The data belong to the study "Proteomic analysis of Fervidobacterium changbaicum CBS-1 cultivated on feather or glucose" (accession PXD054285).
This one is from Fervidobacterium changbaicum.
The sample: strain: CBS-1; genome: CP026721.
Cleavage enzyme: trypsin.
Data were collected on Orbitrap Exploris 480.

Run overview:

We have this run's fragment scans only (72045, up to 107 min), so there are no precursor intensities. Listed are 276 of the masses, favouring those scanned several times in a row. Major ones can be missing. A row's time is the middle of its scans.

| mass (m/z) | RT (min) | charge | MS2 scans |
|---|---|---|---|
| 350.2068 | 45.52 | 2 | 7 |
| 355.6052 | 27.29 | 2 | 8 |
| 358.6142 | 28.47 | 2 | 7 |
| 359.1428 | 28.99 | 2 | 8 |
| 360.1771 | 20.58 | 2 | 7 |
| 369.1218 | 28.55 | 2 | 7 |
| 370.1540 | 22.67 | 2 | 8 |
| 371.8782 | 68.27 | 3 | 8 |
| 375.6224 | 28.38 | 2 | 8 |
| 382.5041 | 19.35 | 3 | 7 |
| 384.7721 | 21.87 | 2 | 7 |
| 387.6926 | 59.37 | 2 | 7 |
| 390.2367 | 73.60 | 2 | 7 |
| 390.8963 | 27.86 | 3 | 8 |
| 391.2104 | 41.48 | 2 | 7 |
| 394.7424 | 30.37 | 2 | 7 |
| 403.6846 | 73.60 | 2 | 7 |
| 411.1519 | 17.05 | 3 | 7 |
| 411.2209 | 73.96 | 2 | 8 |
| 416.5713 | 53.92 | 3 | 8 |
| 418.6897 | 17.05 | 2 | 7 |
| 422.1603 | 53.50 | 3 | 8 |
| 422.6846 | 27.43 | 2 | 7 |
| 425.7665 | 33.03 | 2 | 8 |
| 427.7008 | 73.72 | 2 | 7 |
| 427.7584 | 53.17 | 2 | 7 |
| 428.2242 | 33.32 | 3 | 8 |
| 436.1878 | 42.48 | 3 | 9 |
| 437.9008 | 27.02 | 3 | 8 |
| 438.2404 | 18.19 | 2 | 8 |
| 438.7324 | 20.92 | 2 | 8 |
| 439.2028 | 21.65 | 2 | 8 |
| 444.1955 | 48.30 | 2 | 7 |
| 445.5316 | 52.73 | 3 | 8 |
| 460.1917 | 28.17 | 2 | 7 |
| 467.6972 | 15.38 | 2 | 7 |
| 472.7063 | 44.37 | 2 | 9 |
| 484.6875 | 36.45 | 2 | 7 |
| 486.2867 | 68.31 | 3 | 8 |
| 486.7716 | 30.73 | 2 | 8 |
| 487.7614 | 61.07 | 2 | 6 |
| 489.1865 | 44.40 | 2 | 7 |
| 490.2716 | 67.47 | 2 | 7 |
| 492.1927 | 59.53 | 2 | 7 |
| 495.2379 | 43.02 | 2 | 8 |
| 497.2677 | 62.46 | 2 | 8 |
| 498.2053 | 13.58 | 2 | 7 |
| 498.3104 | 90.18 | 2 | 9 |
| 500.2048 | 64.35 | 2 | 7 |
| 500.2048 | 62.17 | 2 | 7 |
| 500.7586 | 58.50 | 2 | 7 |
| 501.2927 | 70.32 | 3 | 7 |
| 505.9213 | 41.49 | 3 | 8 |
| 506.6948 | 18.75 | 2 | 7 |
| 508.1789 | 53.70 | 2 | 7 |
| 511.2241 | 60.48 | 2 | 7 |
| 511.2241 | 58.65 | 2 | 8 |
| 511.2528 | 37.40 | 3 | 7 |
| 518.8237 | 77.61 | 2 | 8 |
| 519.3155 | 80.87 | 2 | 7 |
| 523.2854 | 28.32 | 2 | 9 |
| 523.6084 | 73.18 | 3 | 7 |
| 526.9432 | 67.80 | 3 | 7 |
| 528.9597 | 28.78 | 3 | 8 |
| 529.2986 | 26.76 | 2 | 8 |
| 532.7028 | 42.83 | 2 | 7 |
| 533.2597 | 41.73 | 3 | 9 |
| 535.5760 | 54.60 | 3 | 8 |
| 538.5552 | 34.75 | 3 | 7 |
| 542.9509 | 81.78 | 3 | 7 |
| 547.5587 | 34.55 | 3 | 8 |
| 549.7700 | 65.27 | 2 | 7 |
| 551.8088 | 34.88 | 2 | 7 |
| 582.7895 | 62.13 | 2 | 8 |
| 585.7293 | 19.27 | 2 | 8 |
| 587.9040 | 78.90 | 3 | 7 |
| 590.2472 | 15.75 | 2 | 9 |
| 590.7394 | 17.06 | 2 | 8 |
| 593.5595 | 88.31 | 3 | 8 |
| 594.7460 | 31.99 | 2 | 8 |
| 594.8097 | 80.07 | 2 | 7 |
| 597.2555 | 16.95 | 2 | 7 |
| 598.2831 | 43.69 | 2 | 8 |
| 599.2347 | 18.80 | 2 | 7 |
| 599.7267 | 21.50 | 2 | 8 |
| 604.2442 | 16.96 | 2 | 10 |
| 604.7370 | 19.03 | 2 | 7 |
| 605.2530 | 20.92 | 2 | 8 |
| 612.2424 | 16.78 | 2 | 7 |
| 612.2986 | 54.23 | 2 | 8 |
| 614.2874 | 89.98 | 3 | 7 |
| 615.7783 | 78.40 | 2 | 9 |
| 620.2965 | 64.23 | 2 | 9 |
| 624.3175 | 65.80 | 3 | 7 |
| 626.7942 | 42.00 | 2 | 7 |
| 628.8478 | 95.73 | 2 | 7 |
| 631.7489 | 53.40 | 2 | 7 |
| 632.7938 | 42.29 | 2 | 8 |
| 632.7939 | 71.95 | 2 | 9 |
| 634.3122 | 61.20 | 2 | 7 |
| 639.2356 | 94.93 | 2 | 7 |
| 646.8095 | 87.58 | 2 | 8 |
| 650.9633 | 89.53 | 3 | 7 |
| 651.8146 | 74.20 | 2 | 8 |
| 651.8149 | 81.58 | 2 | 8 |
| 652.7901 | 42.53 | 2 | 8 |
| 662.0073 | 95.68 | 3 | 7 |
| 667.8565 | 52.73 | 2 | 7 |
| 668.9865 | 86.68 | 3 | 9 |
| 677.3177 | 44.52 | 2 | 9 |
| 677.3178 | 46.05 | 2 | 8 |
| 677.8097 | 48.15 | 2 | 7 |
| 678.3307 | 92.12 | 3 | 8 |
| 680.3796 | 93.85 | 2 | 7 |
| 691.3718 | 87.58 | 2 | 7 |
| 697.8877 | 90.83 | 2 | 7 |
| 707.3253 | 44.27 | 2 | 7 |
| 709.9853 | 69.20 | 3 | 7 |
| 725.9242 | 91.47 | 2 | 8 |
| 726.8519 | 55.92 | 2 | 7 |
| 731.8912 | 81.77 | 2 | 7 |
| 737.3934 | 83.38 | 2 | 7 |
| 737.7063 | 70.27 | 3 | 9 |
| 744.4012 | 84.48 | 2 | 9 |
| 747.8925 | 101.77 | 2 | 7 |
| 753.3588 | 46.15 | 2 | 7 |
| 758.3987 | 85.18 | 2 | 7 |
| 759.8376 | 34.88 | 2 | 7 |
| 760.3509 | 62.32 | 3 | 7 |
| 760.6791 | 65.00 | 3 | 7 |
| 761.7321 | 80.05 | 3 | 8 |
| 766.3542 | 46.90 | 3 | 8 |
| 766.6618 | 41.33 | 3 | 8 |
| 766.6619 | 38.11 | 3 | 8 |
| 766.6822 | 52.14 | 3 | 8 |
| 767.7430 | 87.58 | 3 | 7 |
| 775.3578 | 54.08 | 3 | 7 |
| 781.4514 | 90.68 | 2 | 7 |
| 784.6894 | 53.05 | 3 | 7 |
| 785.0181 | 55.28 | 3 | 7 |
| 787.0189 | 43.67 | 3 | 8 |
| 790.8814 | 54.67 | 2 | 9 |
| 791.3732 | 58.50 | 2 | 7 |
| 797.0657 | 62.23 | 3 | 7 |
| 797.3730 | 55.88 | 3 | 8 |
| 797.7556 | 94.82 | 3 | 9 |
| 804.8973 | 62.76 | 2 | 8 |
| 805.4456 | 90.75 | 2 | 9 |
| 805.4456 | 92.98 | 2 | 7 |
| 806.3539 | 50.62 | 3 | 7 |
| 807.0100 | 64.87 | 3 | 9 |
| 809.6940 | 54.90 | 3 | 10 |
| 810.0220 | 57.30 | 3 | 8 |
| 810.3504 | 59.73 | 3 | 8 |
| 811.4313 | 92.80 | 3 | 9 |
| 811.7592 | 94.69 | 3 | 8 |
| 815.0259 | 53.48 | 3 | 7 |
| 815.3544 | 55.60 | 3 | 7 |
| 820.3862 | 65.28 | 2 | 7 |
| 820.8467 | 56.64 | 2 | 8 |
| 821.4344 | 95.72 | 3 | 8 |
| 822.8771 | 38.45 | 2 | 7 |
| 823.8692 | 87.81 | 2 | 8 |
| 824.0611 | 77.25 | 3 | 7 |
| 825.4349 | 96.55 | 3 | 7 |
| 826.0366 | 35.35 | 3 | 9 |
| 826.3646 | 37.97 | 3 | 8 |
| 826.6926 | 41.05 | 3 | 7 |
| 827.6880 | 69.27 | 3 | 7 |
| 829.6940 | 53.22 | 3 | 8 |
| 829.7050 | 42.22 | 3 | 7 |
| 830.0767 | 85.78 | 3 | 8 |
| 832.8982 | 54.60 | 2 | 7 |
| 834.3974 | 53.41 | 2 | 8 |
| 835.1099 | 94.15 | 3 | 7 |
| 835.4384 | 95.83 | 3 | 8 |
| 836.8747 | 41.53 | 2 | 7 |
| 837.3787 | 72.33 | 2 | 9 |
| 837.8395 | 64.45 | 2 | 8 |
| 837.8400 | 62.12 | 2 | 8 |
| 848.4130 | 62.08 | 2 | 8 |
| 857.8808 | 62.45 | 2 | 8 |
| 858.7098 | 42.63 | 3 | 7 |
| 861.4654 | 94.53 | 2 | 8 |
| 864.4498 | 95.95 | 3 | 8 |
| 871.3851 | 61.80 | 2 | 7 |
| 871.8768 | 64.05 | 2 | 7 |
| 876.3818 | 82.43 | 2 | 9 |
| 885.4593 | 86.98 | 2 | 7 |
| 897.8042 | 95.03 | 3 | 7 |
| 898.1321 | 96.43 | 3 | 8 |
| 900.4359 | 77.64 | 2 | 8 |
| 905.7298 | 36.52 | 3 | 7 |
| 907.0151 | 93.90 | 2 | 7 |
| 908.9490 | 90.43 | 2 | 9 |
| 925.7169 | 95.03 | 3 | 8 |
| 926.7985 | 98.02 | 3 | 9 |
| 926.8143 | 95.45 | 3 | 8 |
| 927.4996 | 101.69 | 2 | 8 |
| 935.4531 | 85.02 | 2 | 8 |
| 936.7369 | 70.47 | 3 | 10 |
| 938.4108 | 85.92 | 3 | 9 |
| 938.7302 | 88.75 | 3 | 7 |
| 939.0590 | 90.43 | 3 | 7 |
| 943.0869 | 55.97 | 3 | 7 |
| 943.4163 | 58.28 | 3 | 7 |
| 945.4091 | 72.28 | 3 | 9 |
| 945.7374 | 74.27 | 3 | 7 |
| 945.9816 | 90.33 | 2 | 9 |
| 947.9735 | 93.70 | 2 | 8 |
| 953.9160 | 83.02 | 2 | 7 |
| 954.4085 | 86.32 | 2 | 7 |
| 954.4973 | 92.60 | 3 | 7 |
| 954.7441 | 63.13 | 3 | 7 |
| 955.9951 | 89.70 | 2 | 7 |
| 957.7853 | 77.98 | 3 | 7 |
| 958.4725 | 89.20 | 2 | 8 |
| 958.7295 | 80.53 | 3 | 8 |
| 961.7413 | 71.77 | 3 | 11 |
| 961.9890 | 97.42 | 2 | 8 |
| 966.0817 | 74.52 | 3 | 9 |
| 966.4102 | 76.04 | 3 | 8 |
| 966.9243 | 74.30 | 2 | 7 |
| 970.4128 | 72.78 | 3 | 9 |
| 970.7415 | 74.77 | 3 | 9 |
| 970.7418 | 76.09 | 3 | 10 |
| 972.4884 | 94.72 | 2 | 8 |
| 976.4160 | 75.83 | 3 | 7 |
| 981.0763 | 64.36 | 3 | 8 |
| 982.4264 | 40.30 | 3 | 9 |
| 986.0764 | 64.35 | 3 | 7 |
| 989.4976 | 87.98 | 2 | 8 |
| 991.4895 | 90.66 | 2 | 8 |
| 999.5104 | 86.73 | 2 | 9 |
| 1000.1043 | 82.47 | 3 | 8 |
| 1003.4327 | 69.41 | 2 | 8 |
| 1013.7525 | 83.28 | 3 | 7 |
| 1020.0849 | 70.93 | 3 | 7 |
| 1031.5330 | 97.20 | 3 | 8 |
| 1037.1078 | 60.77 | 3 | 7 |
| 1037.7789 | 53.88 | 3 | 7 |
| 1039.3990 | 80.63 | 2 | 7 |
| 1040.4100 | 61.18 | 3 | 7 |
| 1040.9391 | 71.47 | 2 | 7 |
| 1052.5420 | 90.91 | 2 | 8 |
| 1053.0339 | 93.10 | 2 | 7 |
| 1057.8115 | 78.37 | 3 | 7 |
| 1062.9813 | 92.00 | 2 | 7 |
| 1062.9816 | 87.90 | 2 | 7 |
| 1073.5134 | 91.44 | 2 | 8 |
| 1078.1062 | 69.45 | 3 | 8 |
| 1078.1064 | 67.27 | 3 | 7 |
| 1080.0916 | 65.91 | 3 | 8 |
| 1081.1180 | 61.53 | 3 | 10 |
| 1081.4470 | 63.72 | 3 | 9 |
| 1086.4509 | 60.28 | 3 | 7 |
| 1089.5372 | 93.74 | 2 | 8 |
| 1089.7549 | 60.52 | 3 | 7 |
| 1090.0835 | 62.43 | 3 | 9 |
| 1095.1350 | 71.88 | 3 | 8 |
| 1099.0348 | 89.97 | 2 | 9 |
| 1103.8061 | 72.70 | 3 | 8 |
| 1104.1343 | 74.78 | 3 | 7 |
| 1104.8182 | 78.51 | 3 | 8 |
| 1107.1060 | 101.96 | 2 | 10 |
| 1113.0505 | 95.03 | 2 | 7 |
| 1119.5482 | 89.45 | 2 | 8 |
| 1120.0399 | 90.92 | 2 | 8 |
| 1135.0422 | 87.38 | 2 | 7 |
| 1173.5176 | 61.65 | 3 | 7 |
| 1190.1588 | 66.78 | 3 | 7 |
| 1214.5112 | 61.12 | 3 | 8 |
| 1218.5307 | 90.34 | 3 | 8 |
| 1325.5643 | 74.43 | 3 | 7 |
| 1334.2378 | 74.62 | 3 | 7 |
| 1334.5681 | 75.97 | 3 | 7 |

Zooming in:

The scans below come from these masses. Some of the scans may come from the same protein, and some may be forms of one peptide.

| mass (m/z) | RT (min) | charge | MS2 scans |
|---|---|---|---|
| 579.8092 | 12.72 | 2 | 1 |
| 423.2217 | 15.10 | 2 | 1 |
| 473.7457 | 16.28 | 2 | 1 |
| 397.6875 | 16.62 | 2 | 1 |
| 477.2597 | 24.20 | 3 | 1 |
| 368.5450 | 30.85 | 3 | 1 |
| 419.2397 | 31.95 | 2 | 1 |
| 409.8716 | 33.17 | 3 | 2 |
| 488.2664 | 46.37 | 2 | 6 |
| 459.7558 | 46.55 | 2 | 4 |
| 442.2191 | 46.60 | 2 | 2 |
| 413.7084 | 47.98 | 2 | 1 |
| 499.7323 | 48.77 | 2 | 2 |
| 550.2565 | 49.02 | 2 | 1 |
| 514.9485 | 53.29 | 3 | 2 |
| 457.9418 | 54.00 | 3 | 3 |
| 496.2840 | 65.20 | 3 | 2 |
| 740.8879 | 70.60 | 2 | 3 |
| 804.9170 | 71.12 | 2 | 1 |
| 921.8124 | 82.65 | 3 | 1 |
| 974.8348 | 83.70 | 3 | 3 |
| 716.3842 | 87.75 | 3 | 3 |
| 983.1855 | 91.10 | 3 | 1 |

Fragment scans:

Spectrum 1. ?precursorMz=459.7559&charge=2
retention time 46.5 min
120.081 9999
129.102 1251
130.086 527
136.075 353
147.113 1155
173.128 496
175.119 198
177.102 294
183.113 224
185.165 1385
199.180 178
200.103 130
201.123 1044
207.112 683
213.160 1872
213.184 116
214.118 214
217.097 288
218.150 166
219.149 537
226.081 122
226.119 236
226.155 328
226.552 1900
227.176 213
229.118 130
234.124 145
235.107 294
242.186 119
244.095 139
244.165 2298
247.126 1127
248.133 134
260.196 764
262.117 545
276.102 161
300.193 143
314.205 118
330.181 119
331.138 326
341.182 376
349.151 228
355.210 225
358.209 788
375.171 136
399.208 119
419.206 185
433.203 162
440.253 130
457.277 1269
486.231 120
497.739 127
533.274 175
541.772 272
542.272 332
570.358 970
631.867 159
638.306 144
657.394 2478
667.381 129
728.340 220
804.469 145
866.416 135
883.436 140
Peptide candidates:
#1 GGFSIVNPK (confidence 0.99)
From: ABC transporter substrate-binding protein (CBS1_04840, A0ABX5QRL8)
Assigned peaks:
120.081 → imm F
129.102 → y1-H2O
130.086 → y1-NH3
147.113 → y1
173.128 → SI-CO internal
183.113 → SI-H2O internal
185.165 → IV-CO internal
201.123 → SI internal
207.112 → FS-CO internal
213.160 → IV internal
214.118 → VN internal
217.097 → FS-H2O internal
226.155 → y2-H2O
234.124 → a3
235.107 → FS internal
244.165 → y2
262.117 → b3
300.193 → SIV internal
331.138 → b4-H2O
341.182 → y3-NH3
349.151 → b4
358.209 → y3
440.253 → y4-NH3
457.277 → y4
570.358 → y5
657.394 → y6
804.469 → y7

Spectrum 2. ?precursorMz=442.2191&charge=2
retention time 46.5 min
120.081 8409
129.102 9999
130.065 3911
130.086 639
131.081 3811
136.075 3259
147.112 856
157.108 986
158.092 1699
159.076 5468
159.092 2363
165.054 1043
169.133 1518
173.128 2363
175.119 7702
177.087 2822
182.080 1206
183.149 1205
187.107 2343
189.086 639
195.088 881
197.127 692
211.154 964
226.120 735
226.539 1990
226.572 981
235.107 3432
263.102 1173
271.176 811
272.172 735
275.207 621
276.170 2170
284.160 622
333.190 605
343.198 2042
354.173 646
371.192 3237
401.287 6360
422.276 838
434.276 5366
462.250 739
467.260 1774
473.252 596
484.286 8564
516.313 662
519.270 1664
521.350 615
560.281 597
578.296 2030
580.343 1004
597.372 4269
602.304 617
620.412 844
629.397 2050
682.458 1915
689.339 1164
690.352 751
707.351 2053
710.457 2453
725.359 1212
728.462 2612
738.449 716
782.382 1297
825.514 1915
Peptide candidates:
#1 TGFKWSTG (confidence 0.95)
From: ABC transporter substrate-binding protein (CBS1_04840, A0ABX5QRL8)
Assigned peaks:
120.081 → imm F
131.081 → a2
159.076 → b2
159.092 → imm W
177.087 → y2
333.190 → GFK internal
462.250 → FKW internal
519.270 → GFKW internal
560.281 → y5-H2O
578.296 → y5
602.304 → b5-H2O
689.339 → b6-H2O
707.351 → b6
725.359 → y6
782.382 → y7

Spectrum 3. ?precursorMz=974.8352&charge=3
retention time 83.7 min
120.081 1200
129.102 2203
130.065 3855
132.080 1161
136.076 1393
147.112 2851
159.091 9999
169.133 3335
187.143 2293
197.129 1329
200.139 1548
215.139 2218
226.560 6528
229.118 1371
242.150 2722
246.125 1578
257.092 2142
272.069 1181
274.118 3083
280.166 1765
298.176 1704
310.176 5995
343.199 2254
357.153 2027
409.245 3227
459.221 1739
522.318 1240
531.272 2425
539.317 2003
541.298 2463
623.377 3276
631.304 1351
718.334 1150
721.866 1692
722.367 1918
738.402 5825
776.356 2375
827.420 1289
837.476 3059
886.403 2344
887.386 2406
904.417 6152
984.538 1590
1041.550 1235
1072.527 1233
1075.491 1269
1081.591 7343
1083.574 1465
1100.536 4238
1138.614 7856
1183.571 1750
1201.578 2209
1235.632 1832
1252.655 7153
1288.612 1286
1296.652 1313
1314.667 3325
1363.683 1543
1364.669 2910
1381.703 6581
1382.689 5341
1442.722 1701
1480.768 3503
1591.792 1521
Peptide candidates:
#1 WSTGDTKQPVTLQVENGPFVDTIVYK (confidence 0.99)
From: ABC transporter substrate-binding protein (CBS1_04840, A0ABX5QRL8)
Assigned peaks:
120.081 → imm F
129.102 → y1-H2O
136.076 → imm Y
147.112 → y1
159.091 → imm W
169.133 → PV-CO internal
187.143 → TL-CO internal
197.129 → PV internal
215.139 → TL internal
229.118 → VE internal
242.150 → LQ internal
246.125 → a2
274.118 → b2
280.166 → PVT-H2O internal
298.176 → PVT internal
310.176 → y2
343.199 → TLQ internal
357.153 → b3-H2O
409.245 → y3
459.221 → PFVD internal
539.317 → PVTLQ internal
541.298 → y9^2
623.377 → y5
721.866 → b13^2
722.367 → b13^2 M+1
738.402 → y6
776.356 → b7
837.476 → y7
886.403 → b8-H2O
887.386 → b8-NH3
904.417 → b8
984.538 → y8
1081.591 → y9
1100.536 → b10
1138.614 → y10
1183.571 → b11-H2O
1201.578 → b11
1235.632 → y11-NH3
1252.655 → y11
1296.652 → b12-H2O
1314.667 → b12
1363.683 → y12-H2O
1364.669 → y12-NH3
1381.703 → y12
1442.722 → b13
1480.768 → y13
1591.792 → y14-NH3

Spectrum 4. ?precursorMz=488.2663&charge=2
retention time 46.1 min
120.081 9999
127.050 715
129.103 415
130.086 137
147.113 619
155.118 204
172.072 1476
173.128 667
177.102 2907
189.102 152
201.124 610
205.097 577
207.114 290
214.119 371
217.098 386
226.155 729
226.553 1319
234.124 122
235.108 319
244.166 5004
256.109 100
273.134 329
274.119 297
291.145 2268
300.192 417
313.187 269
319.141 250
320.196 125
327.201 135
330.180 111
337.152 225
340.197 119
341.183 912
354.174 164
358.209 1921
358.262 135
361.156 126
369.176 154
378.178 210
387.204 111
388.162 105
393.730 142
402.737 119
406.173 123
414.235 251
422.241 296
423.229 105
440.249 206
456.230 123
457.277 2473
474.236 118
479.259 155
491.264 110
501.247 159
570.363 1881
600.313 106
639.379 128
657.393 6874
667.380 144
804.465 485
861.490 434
Compared with scan 1, this peptide measures about 57.02 Da heavier. Shared peaks include scan 1's y1, y2, y3, y4, y5, y6 and y7. Moved by the same mass: scan 1's b3 to 319.141 (b4 here), b4 to 406.173 (b5 here).
Peptide candidates:
#1 GGGFSIVNPK (confidence 0.99)
From: ABC transporter substrate-binding protein (CBS1_04840, A0ABX5QRL8)
Assigned peaks:
120.081 → imm F
129.103 → y1-H2O
130.086 → y1-NH3
147.113 → y1
172.072 → b3
173.128 → SI-CO internal
177.102 → GF-CO internal
201.124 → SI internal
205.097 → GF internal
207.114 → FS-CO internal
214.119 → VN internal
217.098 → FS-H2O internal
226.155 → y2-H2O
235.108 → FS internal
244.166 → y2
291.145 → a4
300.192 → SIV internal
319.141 → b4
320.196 → y6-H2O^2
327.201 → IVN internal
340.197 → y3-H2O
341.183 → y3-NH3
358.209 → y3
378.178 → a5
388.162 → b5-H2O
393.730 → y7-H2O^2
402.737 → y7^2
406.173 → b5
414.235 → SIVN internal
422.241 → y8-H2O^2
440.249 → y4-NH3
457.277 → y4
479.259 → precursor-H2O^2
501.247 → b6-H2O
570.363 → y5
600.313 → b7-H2O
639.379 → y6-H2O
657.393 → y6
804.465 → y7
861.490 → y8

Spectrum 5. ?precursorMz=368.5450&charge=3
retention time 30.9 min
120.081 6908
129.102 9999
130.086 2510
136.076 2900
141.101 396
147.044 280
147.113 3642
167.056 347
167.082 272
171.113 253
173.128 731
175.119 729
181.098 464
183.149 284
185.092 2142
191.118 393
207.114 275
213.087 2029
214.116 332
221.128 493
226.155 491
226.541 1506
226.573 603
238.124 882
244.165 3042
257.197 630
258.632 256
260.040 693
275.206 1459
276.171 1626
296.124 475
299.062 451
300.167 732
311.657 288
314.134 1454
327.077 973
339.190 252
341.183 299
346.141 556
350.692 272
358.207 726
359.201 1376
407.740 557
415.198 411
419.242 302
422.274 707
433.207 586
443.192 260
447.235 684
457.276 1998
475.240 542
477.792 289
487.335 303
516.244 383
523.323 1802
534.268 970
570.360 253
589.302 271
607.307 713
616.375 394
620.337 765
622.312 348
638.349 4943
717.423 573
Relative to scan 4, this peptide measures about 128.10 Da heavier. Recurring here: that scan's y1, y2, y3, y4 and y5. Shifted by that mass: that scan's b3 to 300.167 (b4 here), b4 to 447.235 (b5 here), b5 to 534.268 (b6 here).
Peptide candidates:
#1 KGGGFSIVNPK (confidence 0.99)
From: ABC transporter substrate-binding protein (CBS1_04840, A0ABX5QRL8)
Assigned peaks:
120.081 → imm F
129.102 → y1-H2O
130.086 → y1-NH3
147.113 → y1
226.155 → y2-H2O
244.165 → y2
258.632 → b6-H2O^2
300.167 → b4
341.183 → y3-NH3
358.207 → y3
419.242 → a5
447.235 → b5
457.276 → y4
534.268 → b6
570.360 → y5

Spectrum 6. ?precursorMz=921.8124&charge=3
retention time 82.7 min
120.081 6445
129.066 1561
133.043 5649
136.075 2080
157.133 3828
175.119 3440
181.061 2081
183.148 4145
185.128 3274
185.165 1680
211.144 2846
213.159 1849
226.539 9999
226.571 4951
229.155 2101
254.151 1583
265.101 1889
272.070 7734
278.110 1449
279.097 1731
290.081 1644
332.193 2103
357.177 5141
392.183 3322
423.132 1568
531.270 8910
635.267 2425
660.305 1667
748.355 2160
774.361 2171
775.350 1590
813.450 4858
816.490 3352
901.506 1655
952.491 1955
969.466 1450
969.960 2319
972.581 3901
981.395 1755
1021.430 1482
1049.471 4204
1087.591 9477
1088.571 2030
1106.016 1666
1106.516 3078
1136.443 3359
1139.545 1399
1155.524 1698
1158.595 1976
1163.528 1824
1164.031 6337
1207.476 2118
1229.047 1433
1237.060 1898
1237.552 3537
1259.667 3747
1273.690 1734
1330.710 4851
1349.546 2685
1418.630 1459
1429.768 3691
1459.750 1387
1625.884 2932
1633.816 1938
Peptide candidates:
#1 IAGDIDYIYNPVGLTAGEAEQLKGQK (confidence 0.90)
From: ABC transporter substrate-binding protein (CBS1_04840, A0ABX5QRL8)
Assigned peaks:
136.075 → imm Y
157.133 → a2
185.128 → b2
254.151 → PVG internal
332.193 → y3
357.177 → b4
392.183 → IDY internal
748.355 → b7
813.450 → y16^2
901.506 → y8
1087.591 → y10
1158.595 → y11
1259.667 → y12
1429.768 → y14
1625.884 → y16

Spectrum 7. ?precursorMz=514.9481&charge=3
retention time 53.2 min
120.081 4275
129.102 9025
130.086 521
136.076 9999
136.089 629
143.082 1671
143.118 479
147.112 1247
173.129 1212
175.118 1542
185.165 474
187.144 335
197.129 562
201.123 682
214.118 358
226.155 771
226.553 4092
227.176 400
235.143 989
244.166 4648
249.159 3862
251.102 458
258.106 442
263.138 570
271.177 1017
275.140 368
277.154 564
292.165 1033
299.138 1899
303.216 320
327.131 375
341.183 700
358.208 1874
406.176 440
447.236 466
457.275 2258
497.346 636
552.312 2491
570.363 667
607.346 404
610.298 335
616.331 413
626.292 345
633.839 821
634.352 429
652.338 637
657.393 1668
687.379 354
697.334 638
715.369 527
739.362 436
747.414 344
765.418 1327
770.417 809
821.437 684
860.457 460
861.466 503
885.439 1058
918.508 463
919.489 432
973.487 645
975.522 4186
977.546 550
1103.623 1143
Compared with scan 5, this peptide measures about 439.21 Da heavier. Shared peaks include that scan's y1, y2, y3, y4 and y5. Moved by the same mass: scan 5's b6 to 973.487 (b9 here).
Peptide candidates:
#1 IYYKGGGFSIVNPK (confidence 0.99)
From: ABC transporter substrate-binding protein (CBS1_04840, A0ABX5QRL8)
Assigned peaks:
120.081 → imm F
129.102 → y1-H2O
130.086 → y1-NH3
136.076 → imm Y
147.112 → y1
173.129 → SI-CO internal
201.123 → SI internal
214.118 → VN internal
226.155 → y2-H2O
244.166 → y2
249.159 → a2
277.154 → b2
292.165 → YK internal
299.138 → YY-CO internal
327.131 → YY internal
341.183 → y3-NH3
358.208 → y3
457.275 → y4
552.312 → y11^2
570.363 → y5
633.839 → y12^2
657.393 → y6
715.369 → y13^2
861.466 → y8
918.508 → y9
973.487 → b9
975.522 → y10
1103.623 → y11

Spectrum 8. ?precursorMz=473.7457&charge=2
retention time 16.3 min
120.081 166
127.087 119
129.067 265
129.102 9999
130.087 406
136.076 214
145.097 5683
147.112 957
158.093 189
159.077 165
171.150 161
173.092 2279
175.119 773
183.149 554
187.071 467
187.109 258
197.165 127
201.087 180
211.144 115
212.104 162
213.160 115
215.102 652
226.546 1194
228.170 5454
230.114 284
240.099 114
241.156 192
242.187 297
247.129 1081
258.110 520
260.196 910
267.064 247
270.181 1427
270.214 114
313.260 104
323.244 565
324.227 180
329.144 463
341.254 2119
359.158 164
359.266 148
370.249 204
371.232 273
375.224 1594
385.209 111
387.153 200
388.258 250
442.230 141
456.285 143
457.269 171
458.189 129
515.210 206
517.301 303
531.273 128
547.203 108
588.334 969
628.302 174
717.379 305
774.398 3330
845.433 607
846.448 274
Peptide candidates:
#1 TAGEAEQLK (confidence 0.99)
From: ABC transporter substrate-binding protein (CBS1_04840, A0ABX5QRL8)
Assigned peaks:
129.102 → y1-H2O
130.087 → y1-NH3
145.097 → a2
147.112 → y1
173.092 → b2
212.104 → b3-H2O
230.114 → b3
240.099 → AGE-H2O internal
242.187 → y2-H2O
258.110 → AGE internal
260.196 → y2
329.144 → AEQ internal
359.158 → b4
371.232 → y3-NH3
387.153 → GEAE internal
388.258 → y3
442.230 → AEQL internal
458.189 → EAEQ internal
517.301 → y4
588.334 → y5
717.379 → y6
774.398 → y7
845.433 → y8

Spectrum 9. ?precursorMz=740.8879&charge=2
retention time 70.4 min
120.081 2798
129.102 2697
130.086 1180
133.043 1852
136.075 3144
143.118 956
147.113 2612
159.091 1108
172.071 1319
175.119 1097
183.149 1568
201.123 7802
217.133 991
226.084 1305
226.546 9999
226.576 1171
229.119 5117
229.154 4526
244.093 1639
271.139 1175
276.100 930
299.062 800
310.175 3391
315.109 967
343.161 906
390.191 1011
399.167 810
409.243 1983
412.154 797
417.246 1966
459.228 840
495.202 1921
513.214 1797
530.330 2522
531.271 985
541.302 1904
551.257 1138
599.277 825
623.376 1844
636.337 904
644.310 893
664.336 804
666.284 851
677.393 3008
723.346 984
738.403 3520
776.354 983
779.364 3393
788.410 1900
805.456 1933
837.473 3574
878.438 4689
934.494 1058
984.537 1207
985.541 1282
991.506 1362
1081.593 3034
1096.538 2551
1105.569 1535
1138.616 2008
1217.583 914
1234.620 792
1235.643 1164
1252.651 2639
Relative to scan 3, the neutral mass is about 1441.72 Da lighter. The peaks in common include scan 3's y5, y6, y7, y8, y9, y9^2, y10 and y11.
Peptide candidates:
#1 VENGPFVDTIVYK (confidence 0.99)
From: ABC transporter substrate-binding protein (CBS1_04840, A0ABX5QRL8)
Assigned peaks:
120.081 → imm F
129.102 → y1-H2O
130.086 → y1-NH3
136.075 → imm Y
147.113 → y1
201.123 → a2
229.119 → b2
310.175 → y2
343.161 → b3
409.243 → y3
541.302 → y9^2
623.376 → y5
644.310 → b6
738.403 → y6
837.473 → y7
984.537 → y8
985.541 → y8 M+1
1081.593 → y9
1138.616 → y10
1235.643 → y11-NH3
1252.651 → y11

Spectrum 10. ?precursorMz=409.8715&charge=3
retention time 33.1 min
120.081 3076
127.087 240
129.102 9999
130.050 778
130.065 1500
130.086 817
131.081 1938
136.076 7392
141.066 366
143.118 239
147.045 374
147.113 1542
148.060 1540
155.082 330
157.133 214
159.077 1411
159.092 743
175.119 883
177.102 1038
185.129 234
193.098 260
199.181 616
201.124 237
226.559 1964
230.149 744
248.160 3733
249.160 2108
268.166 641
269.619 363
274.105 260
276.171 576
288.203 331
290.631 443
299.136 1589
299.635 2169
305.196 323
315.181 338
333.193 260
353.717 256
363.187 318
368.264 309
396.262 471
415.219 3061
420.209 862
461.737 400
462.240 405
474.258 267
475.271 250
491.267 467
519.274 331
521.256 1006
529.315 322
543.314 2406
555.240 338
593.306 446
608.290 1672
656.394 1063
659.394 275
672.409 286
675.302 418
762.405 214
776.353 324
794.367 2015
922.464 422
Compared with scan 2, this peptide measures about 344.17 Da heavier. Recurring here: that scan's b2. Shifted by that mass: that scan's y2 to 521.256 (y5 here), y5 to 922.464 (y8 here).
Peptide candidates:
#1 TGFKWSTGDTK (confidence 0.99)
From: ABC transporter substrate-binding protein (CBS1_04840, A0ABX5QRL8)
Assigned peaks:
120.081 → imm F
129.102 → y1-H2O
130.086 → y1-NH3
131.081 → a2
141.066 → b2-H2O
147.113 → y1
159.077 → b2
159.092 → imm W
230.149 → y2-H2O
248.160 → y2
274.105 → TGD internal
333.193 → GFK internal
363.187 → y3
420.209 → y4
461.737 → y8^2
462.240 → y8^2 M+1
519.274 → GFKW internal
521.256 → y5
608.290 → y6
776.353 → y7-H2O
794.367 → y7
922.464 → y8

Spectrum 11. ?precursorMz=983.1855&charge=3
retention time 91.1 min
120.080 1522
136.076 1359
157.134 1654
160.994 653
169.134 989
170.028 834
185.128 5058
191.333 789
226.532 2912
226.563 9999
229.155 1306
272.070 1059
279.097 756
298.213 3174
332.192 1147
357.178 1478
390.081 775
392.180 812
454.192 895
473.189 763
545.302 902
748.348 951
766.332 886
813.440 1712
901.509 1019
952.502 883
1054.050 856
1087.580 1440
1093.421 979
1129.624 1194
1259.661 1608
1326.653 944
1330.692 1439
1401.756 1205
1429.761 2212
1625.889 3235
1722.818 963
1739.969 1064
Relative to scan 6, this peptide measures about 184.12 Da heavier. Shared peaks include that scan's y3, y8, y10, y12, y14, y16 and y16^2.
Peptide candidates:
#1 ALIAGDIDYIYNPVGLTAGEAEQLKGQK (confidence 0.90)
From: ABC transporter substrate-binding protein (CBS1_04840, A0ABX5QRL8)
Assigned peaks:
136.076 → imm Y
157.134 → a2
185.128 → b2
298.213 → b3
332.192 → y3
357.178 → IAGD internal
392.180 → IDY internal
813.440 → y16^2
901.509 → y8
1087.580 → y10
1259.661 → y12
1429.761 → y14
1625.889 → y16

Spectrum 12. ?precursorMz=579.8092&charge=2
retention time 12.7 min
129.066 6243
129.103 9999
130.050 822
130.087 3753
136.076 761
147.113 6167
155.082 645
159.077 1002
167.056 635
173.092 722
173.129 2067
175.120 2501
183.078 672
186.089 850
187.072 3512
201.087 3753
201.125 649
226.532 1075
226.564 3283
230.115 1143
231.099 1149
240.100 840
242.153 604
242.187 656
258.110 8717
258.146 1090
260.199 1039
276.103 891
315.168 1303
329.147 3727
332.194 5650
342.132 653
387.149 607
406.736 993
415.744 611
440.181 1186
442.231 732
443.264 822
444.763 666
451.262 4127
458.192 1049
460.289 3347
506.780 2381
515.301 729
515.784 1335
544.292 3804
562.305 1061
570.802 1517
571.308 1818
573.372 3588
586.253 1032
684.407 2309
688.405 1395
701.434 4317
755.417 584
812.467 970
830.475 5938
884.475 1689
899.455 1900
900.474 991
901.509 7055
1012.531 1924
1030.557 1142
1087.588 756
Against scan 6, the neutral mass is about 1604.81 Da lighter. Recurring here: that scan's y3, y8 and y10.
Peptide candidates:
#1 AGEAEQLKGQK (confidence 0.99)
From: ABC transporter substrate-binding protein (CBS1_04840, A0ABX5QRL8)
Assigned peaks:
129.066 → b2
129.103 → y1-H2O
130.087 → y1-NH3
147.113 → y1
159.077 → GE-CO internal
173.092 → EA-CO internal
183.078 → EA-H2O internal
186.089 → GQ internal
187.072 → GE internal
201.087 → EA internal
230.115 → a3
240.100 → b3-H2O
242.153 → QL internal
242.187 → LK internal
258.110 → b3
258.146 → y2-NH3
315.168 → y3-NH3
329.147 → b4
332.194 → y3
387.149 → GEAE internal
406.736 → y7-H2O^2
415.744 → y7^2
440.181 → b5-H2O
442.231 → AEQL internal
443.264 → y4-NH3
451.262 → y8^2
458.192 → b5
460.289 → y4
506.780 → y9-H2O^2
515.784 → y9^2
544.292 → y10^2
570.802 → precursor-H2O^2
571.308 → precursor-H2O^2 M+1
573.372 → y5
586.253 → b6
684.407 → y6-NH3
701.434 → y6
812.467 → y7-H2O
830.475 → y7
901.509 → y8
1030.557 → y9
1087.588 → y10

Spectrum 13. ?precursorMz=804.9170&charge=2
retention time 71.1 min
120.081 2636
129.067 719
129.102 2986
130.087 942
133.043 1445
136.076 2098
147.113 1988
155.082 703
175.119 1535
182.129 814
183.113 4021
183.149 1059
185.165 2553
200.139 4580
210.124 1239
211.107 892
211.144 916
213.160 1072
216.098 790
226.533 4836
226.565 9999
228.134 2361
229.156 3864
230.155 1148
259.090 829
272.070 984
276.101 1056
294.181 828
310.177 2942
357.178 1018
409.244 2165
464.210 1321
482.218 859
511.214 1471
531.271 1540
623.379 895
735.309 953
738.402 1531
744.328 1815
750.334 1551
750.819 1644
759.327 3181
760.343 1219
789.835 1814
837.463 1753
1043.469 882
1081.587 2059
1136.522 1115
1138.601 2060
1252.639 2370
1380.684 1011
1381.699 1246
Relative to scan 9, this peptide measures about 128.06 Da heavier. Shared peaks include that scan's y2, y3, y5, y6, y7, y9, y10 and y11. Moved by the same mass: scan 9's b2 to 357.178 (b3 here).
Peptide candidates:
#1 QVENGPFVDTIVYK (confidence 0.99)
From: ABC transporter substrate-binding protein (CBS1_04840, A0ABX5QRL8)
Assigned peaks:
120.081 → imm F
129.102 → y1-H2O
130.087 → y1-NH3
136.076 → imm Y
147.113 → y1
200.139 → a2
210.124 → b2-H2O
211.107 → b2-NH3
228.134 → b2
310.177 → y2
357.178 → b3
409.244 → y3
511.214 → b5-NH3
623.379 → y5
738.402 → y6
837.463 → y7
1081.587 → y9
1138.601 → y10
1252.639 → y11
1381.699 → y12

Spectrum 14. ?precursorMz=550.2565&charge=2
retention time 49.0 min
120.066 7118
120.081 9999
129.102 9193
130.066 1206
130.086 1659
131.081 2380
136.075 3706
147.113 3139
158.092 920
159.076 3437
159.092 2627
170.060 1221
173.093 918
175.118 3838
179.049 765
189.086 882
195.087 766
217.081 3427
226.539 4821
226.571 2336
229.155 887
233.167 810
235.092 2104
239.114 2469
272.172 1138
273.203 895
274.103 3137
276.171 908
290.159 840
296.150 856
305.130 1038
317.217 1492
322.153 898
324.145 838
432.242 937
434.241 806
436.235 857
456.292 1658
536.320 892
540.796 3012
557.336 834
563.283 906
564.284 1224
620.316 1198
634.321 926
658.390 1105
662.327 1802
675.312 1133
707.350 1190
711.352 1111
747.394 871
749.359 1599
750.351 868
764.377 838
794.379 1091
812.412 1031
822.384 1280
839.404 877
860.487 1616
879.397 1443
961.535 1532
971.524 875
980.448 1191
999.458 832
Against scan 10, the neutral mass is about 128.09 Da lighter. Recurring here: scan 10's b2. Shifted by that mass: scan 10's y2 to 120.066 (y1 here), y3 to 235.092 (y2 here), y8 to 794.379 (y7 here).
Peptide candidates:
#1 TGFKWSTGDT (confidence 0.99)
From: ABC transporter substrate-binding protein (CBS1_04840, A0ABX5QRL8)
Assigned peaks:
120.066 → y1
120.081 → imm F
131.081 → a2
159.076 → b2
159.092 → imm W
217.081 → y2-H2O
235.092 → y2
274.103 → y3-H2O
434.241 → b4
620.316 → b5
707.350 → b6
794.379 → y7
980.448 → b9

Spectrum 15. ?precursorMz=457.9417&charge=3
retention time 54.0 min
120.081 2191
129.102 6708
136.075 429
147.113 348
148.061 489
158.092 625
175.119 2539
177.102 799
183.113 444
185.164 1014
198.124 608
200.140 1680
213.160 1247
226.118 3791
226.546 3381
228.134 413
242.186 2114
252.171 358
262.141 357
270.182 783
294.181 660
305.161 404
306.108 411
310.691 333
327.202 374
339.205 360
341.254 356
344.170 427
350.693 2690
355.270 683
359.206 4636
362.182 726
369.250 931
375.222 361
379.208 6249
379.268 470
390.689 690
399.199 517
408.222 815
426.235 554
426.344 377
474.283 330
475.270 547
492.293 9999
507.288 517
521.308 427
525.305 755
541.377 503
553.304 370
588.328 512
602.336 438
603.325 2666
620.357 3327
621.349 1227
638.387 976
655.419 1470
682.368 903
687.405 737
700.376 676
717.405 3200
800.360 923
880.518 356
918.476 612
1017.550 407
Peptide candidates:
#1 IKIVSNPQLGFR (confidence 0.98)
From: ABC transporter substrate-binding protein (CBS1_04840, A0ABX5QRL8)
Assigned peaks:
120.081 → imm F
158.092 → y1-NH3
175.119 → y1
185.164 → IV-CO internal
198.124 → PQ-CO internal
213.160 → IV internal
226.118 → PQ internal
242.186 → b2
305.161 → y2-NH3
339.205 → PQL internal
341.254 → KIV internal
350.693 → y6-NH3^2
355.270 → b3
359.206 → y6^2
362.182 → y3-NH3
379.208 → y3
474.283 → y4-H2O
475.270 → y4-NH3
492.293 → y4
541.377 → b5
603.325 → y5-NH3
620.357 → y5
621.349 → y11-NH3^2
638.387 → b6-NH3
655.419 → b6
700.376 → y6-NH3
717.405 → y6
880.518 → b8
918.476 → y8
1017.550 → y9

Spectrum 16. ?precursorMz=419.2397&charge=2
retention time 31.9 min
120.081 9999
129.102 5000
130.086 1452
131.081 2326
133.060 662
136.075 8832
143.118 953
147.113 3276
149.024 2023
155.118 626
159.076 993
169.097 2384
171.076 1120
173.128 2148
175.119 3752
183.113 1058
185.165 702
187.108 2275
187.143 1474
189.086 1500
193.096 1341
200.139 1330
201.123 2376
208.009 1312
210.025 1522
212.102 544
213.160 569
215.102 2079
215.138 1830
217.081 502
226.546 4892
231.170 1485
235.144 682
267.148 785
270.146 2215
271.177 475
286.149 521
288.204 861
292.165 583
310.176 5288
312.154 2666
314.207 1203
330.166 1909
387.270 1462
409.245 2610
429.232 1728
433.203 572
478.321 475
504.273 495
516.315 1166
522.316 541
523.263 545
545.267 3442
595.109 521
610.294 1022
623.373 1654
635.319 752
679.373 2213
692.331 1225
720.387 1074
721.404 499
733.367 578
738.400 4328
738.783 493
Compared with scan 9, the neutral mass is about 643.30 Da lighter. Shared peaks include scan 9's y1, y2, y3, y5 and y6.
Peptide candidates:
#1 VDTIVYK (confidence 0.98)
From: ABC transporter substrate-binding protein (CBS1_04840, A0ABX5QRL8)
Assigned peaks:
129.102 → y1-H2O
130.086 → y1-NH3
136.075 → imm Y
147.113 → y1
187.108 → a2
215.102 → b2
292.165 → y2-H2O
310.176 → y2
312.154 → DTI-H2O internal
314.207 → TIV internal
330.166 → DTI internal
409.245 → y3
429.232 → b4
623.373 → y5
720.387 → y6-H2O
738.400 → y6

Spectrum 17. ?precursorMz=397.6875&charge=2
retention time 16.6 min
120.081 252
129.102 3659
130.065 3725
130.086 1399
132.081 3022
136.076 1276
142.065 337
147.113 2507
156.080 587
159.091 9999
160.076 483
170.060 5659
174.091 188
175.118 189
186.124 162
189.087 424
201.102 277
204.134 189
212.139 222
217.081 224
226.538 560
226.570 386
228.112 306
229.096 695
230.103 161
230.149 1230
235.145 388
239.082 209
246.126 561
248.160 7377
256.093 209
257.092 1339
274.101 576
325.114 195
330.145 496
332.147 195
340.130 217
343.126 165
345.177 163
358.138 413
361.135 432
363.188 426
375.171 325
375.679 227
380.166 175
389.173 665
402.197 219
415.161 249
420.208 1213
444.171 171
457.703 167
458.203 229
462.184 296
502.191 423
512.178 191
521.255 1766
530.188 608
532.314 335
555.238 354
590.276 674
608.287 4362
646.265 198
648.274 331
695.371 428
Compared with scan 10, this peptide measures about 433.23 Da lighter. The peaks in common include scan 10's y1, y2, y3, y4, y5 and y6.
Peptide candidates:
#1 WSTGDTK (confidence 0.99)
From: ABC transporter substrate-binding protein (CBS1_04840, A0ABX5QRL8)
Assigned peaks:
129.102 → y1-H2O
130.086 → y1-NH3
147.113 → y1
159.091 → imm W
189.087 → ST internal
217.081 → DT internal
230.149 → y2-H2O
246.126 → a2
248.160 → y2
256.093 → TGD-H2O internal
274.101 → TGD internal
345.177 → y3-H2O
361.135 → STGD internal
363.188 → y3
389.173 → precursor-NH3^2
402.197 → y4-H2O
420.208 → y4
521.255 → y5
590.276 → y6-H2O
608.287 → y6

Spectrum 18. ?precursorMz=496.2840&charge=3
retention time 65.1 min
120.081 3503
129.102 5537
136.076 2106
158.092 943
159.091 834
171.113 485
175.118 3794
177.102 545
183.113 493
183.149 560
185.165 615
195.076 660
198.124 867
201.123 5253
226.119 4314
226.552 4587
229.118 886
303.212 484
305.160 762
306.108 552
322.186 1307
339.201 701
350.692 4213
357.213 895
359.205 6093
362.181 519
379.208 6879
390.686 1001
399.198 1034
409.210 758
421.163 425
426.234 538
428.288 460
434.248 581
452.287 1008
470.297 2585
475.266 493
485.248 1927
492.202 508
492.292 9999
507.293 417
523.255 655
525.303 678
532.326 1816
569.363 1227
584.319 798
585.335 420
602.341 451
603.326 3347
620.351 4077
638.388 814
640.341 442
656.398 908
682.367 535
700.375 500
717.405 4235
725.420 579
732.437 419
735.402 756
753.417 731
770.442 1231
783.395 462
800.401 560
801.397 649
Relative to scan 15, the neutral mass is about 115.03 Da heavier. The peaks in common include scan 15's y1, y3, y4, y5, y6 and y6^2. Shifted by that mass: that scan's b2 to 357.213 (b3 here), b3 to 470.297 (b4 here), b5 to 656.398 (b6 here), b6 to 770.442 (b7 here).
Peptide candidates:
#1 DIKIVSNPQLGFR (confidence 0.99)
From: ABC transporter substrate-binding protein (CBS1_04840, A0ABX5QRL8)
Assigned peaks:
120.081 → imm F
158.092 → y1-NH3
171.113 → LG internal
175.118 → y1
198.124 → PQ-CO internal
201.123 → a2
226.119 → PQ internal
229.118 → b2
305.160 → y2-NH3
322.186 → y2
339.201 → b3-H2O
350.692 → y6-NH3^2
357.213 → b3
359.205 → y6^2
362.181 → y3-NH3
379.208 → y3
428.288 → KIVS internal
434.248 → b8^2
452.287 → b4-H2O
470.297 → b4
475.266 → y4-NH3
492.292 → y4
569.363 → b5
603.326 → y5-NH3
620.351 → y5
638.388 → b6-H2O
656.398 → b6
700.375 → y6-NH3
717.405 → y6
753.417 → b7-NH3
770.442 → b7

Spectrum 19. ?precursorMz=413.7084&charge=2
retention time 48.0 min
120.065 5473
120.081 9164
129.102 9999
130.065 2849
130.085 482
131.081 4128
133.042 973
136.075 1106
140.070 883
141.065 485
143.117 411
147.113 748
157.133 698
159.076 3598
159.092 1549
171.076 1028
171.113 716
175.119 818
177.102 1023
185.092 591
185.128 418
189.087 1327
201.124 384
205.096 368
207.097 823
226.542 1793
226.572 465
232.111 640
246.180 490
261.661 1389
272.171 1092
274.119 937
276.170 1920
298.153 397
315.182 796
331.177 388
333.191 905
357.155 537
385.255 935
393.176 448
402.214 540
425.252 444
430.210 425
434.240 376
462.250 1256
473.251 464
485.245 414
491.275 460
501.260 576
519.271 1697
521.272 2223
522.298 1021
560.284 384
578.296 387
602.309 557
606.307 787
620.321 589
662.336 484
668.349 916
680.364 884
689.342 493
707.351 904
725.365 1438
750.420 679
Relative to scan 2, the neutral mass is about 57.02 Da lighter. Recurring here: that scan's b2 and b6. Moved by the same mass: scan 2's y2 to 120.065 (y1 here), y5 to 521.272 (y4 here), y7 to 725.365 (y6 here).
Peptide candidates:
#1 TGFKWST (confidence 0.99)
From: ABC transporter substrate-binding protein (CBS1_04840, A0ABX5QRL8)
Assigned peaks:
120.065 → y1
120.081 → imm F
131.081 → a2
141.065 → b2-H2O
159.076 → b2
159.092 → imm W
177.102 → GF-CO internal
189.087 → y2-H2O
205.096 → GF internal
207.097 → y2
274.119 → WS internal
276.170 → FK internal
315.182 → KW internal
333.191 → GFK internal
393.176 → y3
402.214 → KWS internal
434.240 → b4
462.250 → FKW internal
519.271 → GFKW internal
521.272 → y4
602.309 → b5-H2O
620.321 → b5
689.342 → b6-H2O
707.351 → b6
725.365 → y6

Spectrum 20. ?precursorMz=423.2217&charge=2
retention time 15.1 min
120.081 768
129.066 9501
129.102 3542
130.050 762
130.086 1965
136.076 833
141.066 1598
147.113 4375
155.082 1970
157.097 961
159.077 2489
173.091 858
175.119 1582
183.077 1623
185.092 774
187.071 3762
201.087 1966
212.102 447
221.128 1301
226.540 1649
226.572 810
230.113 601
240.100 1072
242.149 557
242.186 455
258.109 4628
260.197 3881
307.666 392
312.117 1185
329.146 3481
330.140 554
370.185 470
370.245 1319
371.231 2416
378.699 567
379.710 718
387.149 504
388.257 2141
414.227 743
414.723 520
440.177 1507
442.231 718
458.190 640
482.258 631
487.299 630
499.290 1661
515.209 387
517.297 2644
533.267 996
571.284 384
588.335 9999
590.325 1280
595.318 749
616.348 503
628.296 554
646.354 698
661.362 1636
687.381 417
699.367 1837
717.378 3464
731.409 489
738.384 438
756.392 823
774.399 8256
Compared with scan 8, this peptide measures about 101.05 Da lighter. The peaks in common include scan 8's y1, y2, y3, y4, y5, y6 and y7. Shifted by that mass: scan 8's b3 to 129.066 (b2 here), b4 to 258.109 (b3 here).
Peptide candidates:
#1 AGEAEQLK (confidence 0.99)
From: ABC transporter substrate-binding protein (CBS1_04840, A0ABX5QRL8)
Assigned peaks:
129.066 → b2
129.102 → y1-H2O
130.086 → y1-NH3
147.113 → y1
159.077 → GE-CO internal
173.091 → EA-CO internal
183.077 → EA-H2O internal
187.071 → GE internal
201.087 → EA internal
230.113 → a3
240.100 → b3-H2O
242.149 → QL internal
242.186 → y2-H2O
258.109 → b3
260.197 → y2
329.146 → b4
370.245 → y3-H2O
371.231 → y3-NH3
378.699 → y7-H2O^2
387.149 → GEAE internal
388.257 → y3
440.177 → b5-H2O
442.231 → AEQL internal
458.190 → b5
499.290 → y4-H2O
517.297 → y4
588.335 → y5
699.367 → y6-H2O
717.378 → y6
756.392 → y7-H2O
774.399 → y7

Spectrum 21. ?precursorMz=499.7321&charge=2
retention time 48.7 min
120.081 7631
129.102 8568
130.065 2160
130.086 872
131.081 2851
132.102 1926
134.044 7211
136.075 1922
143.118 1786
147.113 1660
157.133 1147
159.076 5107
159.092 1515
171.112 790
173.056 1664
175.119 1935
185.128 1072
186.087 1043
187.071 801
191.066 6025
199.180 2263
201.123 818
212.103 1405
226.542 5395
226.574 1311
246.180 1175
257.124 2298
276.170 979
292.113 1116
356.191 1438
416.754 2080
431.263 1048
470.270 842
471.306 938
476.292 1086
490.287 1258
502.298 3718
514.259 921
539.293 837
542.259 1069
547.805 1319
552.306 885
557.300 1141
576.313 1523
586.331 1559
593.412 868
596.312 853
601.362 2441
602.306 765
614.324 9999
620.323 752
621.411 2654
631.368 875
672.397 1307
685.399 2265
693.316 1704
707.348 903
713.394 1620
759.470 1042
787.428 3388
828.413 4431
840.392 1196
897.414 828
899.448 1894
Compared with scan 14, the neutral mass is about 101.05 Da lighter. Recurring here: that scan's b2, b5 and b6. Moved by the same mass: that scan's y2 to 134.044 (y1 here), y7 to 693.316 (y6 here).
Peptide candidates:
#1 TGFKWSTGD (confidence 0.99)
From: ABC transporter substrate-binding protein (CBS1_04840, A0ABX5QRL8)
Assigned peaks:
120.081 → imm F
131.081 → a2
134.044 → y1
159.076 → b2
159.092 → imm W
173.056 → y2-H2O
191.066 → y2
292.113 → y3
602.306 → b5-H2O
620.323 → b5
693.316 → y6
707.348 → b6
840.392 → y7
897.414 → y8

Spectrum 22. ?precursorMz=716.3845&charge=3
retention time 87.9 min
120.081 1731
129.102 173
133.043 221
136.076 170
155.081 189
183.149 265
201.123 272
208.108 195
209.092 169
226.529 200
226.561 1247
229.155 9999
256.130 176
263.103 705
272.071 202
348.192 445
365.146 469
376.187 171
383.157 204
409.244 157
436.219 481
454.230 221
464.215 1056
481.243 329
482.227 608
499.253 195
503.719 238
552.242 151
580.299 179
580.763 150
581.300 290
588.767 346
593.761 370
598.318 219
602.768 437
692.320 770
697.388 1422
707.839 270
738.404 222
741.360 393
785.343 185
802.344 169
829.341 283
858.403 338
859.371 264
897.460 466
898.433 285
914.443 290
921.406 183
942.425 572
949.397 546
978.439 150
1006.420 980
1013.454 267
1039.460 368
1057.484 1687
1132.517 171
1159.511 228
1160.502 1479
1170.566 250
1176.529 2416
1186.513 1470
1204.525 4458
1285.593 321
Peptide candidates:
#1 QPVTLQVENGPFVDTIVYK (confidence 0.60)
From: ABC transporter substrate-binding protein (CBS1_04840, A0ABX5QRL8), if the peptide is right
Assigned peaks:
120.081 → imm F
129.102 → y1-H2O
136.076 → imm Y
208.108 → b2-H2O
209.092 → b2-NH3
409.244 → y3
738.404 → y6

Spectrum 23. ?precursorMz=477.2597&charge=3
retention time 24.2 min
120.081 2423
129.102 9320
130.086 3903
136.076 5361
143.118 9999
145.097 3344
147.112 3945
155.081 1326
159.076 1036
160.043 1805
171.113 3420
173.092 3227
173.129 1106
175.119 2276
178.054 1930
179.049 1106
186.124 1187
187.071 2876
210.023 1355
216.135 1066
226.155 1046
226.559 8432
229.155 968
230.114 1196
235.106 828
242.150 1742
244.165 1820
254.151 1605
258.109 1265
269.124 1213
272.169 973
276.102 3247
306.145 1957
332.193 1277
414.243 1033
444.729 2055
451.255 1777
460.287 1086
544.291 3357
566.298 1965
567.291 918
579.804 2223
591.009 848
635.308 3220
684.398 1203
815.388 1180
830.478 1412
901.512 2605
Against scan 12, this peptide measures about 271.15 Da heavier. Shared peaks include scan 12's y1, y3, y4, y7, y8, y8^2 and y10^2.
Peptide candidates:
#1 GLTAGEAEQLKGQK (confidence 0.99)
From: ABC transporter substrate-binding protein (CBS1_04840, A0ABX5QRL8)
Assigned peaks:
129.102 → y1-H2O
130.086 → y1-NH3
143.118 → a2
147.112 → y1
171.113 → b2
230.114 → TAG internal
244.165 → a3
254.151 → b3-H2O
258.109 → AGE internal
332.193 → y3
451.255 → y8^2
460.287 → y4
544.291 → y10^2
579.804 → y11^2
684.398 → y6-NH3
830.478 → y7
901.512 → y8

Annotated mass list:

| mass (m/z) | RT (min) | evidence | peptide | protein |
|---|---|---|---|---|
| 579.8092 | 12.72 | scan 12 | AGEAEQLKGQK | ABC transporter substrate-binding protein (A0ABX5QRL8) |
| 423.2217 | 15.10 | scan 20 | AGEAEQLK | ABC transporter substrate-binding protein (A0ABX5QRL8) |
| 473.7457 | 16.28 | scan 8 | TAGEAEQLK | ABC transporter substrate-binding protein (A0ABX5QRL8) |
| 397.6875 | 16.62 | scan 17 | WSTGDTK | ABC transporter substrate-binding protein (A0ABX5QRL8) |
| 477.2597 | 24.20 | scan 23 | GLTAGEAEQLKGQK | ABC transporter substrate-binding protein (A0ABX5QRL8) |
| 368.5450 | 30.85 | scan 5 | KGGGFSIVNPK | ABC transporter substrate-binding protein (A0ABX5QRL8) |
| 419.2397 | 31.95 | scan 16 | VDTIVYK | ABC transporter substrate-binding protein (A0ABX5QRL8) |
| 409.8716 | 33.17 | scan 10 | TGFKWSTGDTK | ABC transporter substrate-binding protein (A0ABX5QRL8) |
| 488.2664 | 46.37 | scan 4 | GGGFSIVNPK | ABC transporter substrate-binding protein (A0ABX5QRL8) |
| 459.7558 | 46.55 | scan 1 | GGFSIVNPK | ABC transporter substrate-binding protein (A0ABX5QRL8) |
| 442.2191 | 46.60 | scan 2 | TGFKWSTG | ABC transporter substrate-binding protein (A0ABX5QRL8) |
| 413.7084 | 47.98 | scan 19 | TGFKWST | ABC transporter substrate-binding protein (A0ABX5QRL8) |
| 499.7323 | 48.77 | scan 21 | TGFKWSTGD | ABC transporter substrate-binding protein (A0ABX5QRL8) |
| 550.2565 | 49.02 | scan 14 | TGFKWSTGDT | ABC transporter substrate-binding protein (A0ABX5QRL8) |
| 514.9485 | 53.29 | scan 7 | IYYKGGGFSIVNPK | ABC transporter substrate-binding protein (A0ABX5QRL8) |
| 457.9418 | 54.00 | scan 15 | IKIVSNPQLGFR | ABC transporter substrate-binding protein (A0ABX5QRL8) |
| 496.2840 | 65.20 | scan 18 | DIKIVSNPQLGFR | ABC transporter substrate-binding protein (A0ABX5QRL8) |
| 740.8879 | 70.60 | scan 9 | VENGPFVDTIVYK | ABC transporter substrate-binding protein (A0ABX5QRL8) |
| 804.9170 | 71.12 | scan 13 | QVENGPFVDTIVYK | ABC transporter substrate-binding protein (A0ABX5QRL8) |
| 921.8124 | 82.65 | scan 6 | IAGDIDYIYNPVGLTAGEAEQLKGQK | ABC transporter substrate-binding protein (A0ABX5QRL8) |
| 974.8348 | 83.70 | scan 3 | WSTGDTKQPVTLQVENGPFVDTIVYK | ABC transporter substrate-binding protein (A0ABX5QRL8) |
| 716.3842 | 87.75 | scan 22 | QPVTLQVENGPFVDTIVYK (uncertain) | ABC transporter substrate-binding protein (A0ABX5QRL8), if the peptide is right |
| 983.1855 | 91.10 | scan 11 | ALIAGDIDYIYNPVGLTAGEAEQLKGQK | ABC transporter substrate-binding protein (A0ABX5QRL8) |

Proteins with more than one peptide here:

- Scans 1, 2, 3, 4, 5, 6, 7, 8, 9, 10, 11, 12, 13, 14, 15, 16, 17, 18, 19, 20, 21 and 23: 22 peptides of ABC transporter substrate-binding protein (CBS1_04840, A0ABX5QRL8). These scans cover residues 228-271 and 282-322 of its 604 residues. Scan 22 may belong here too.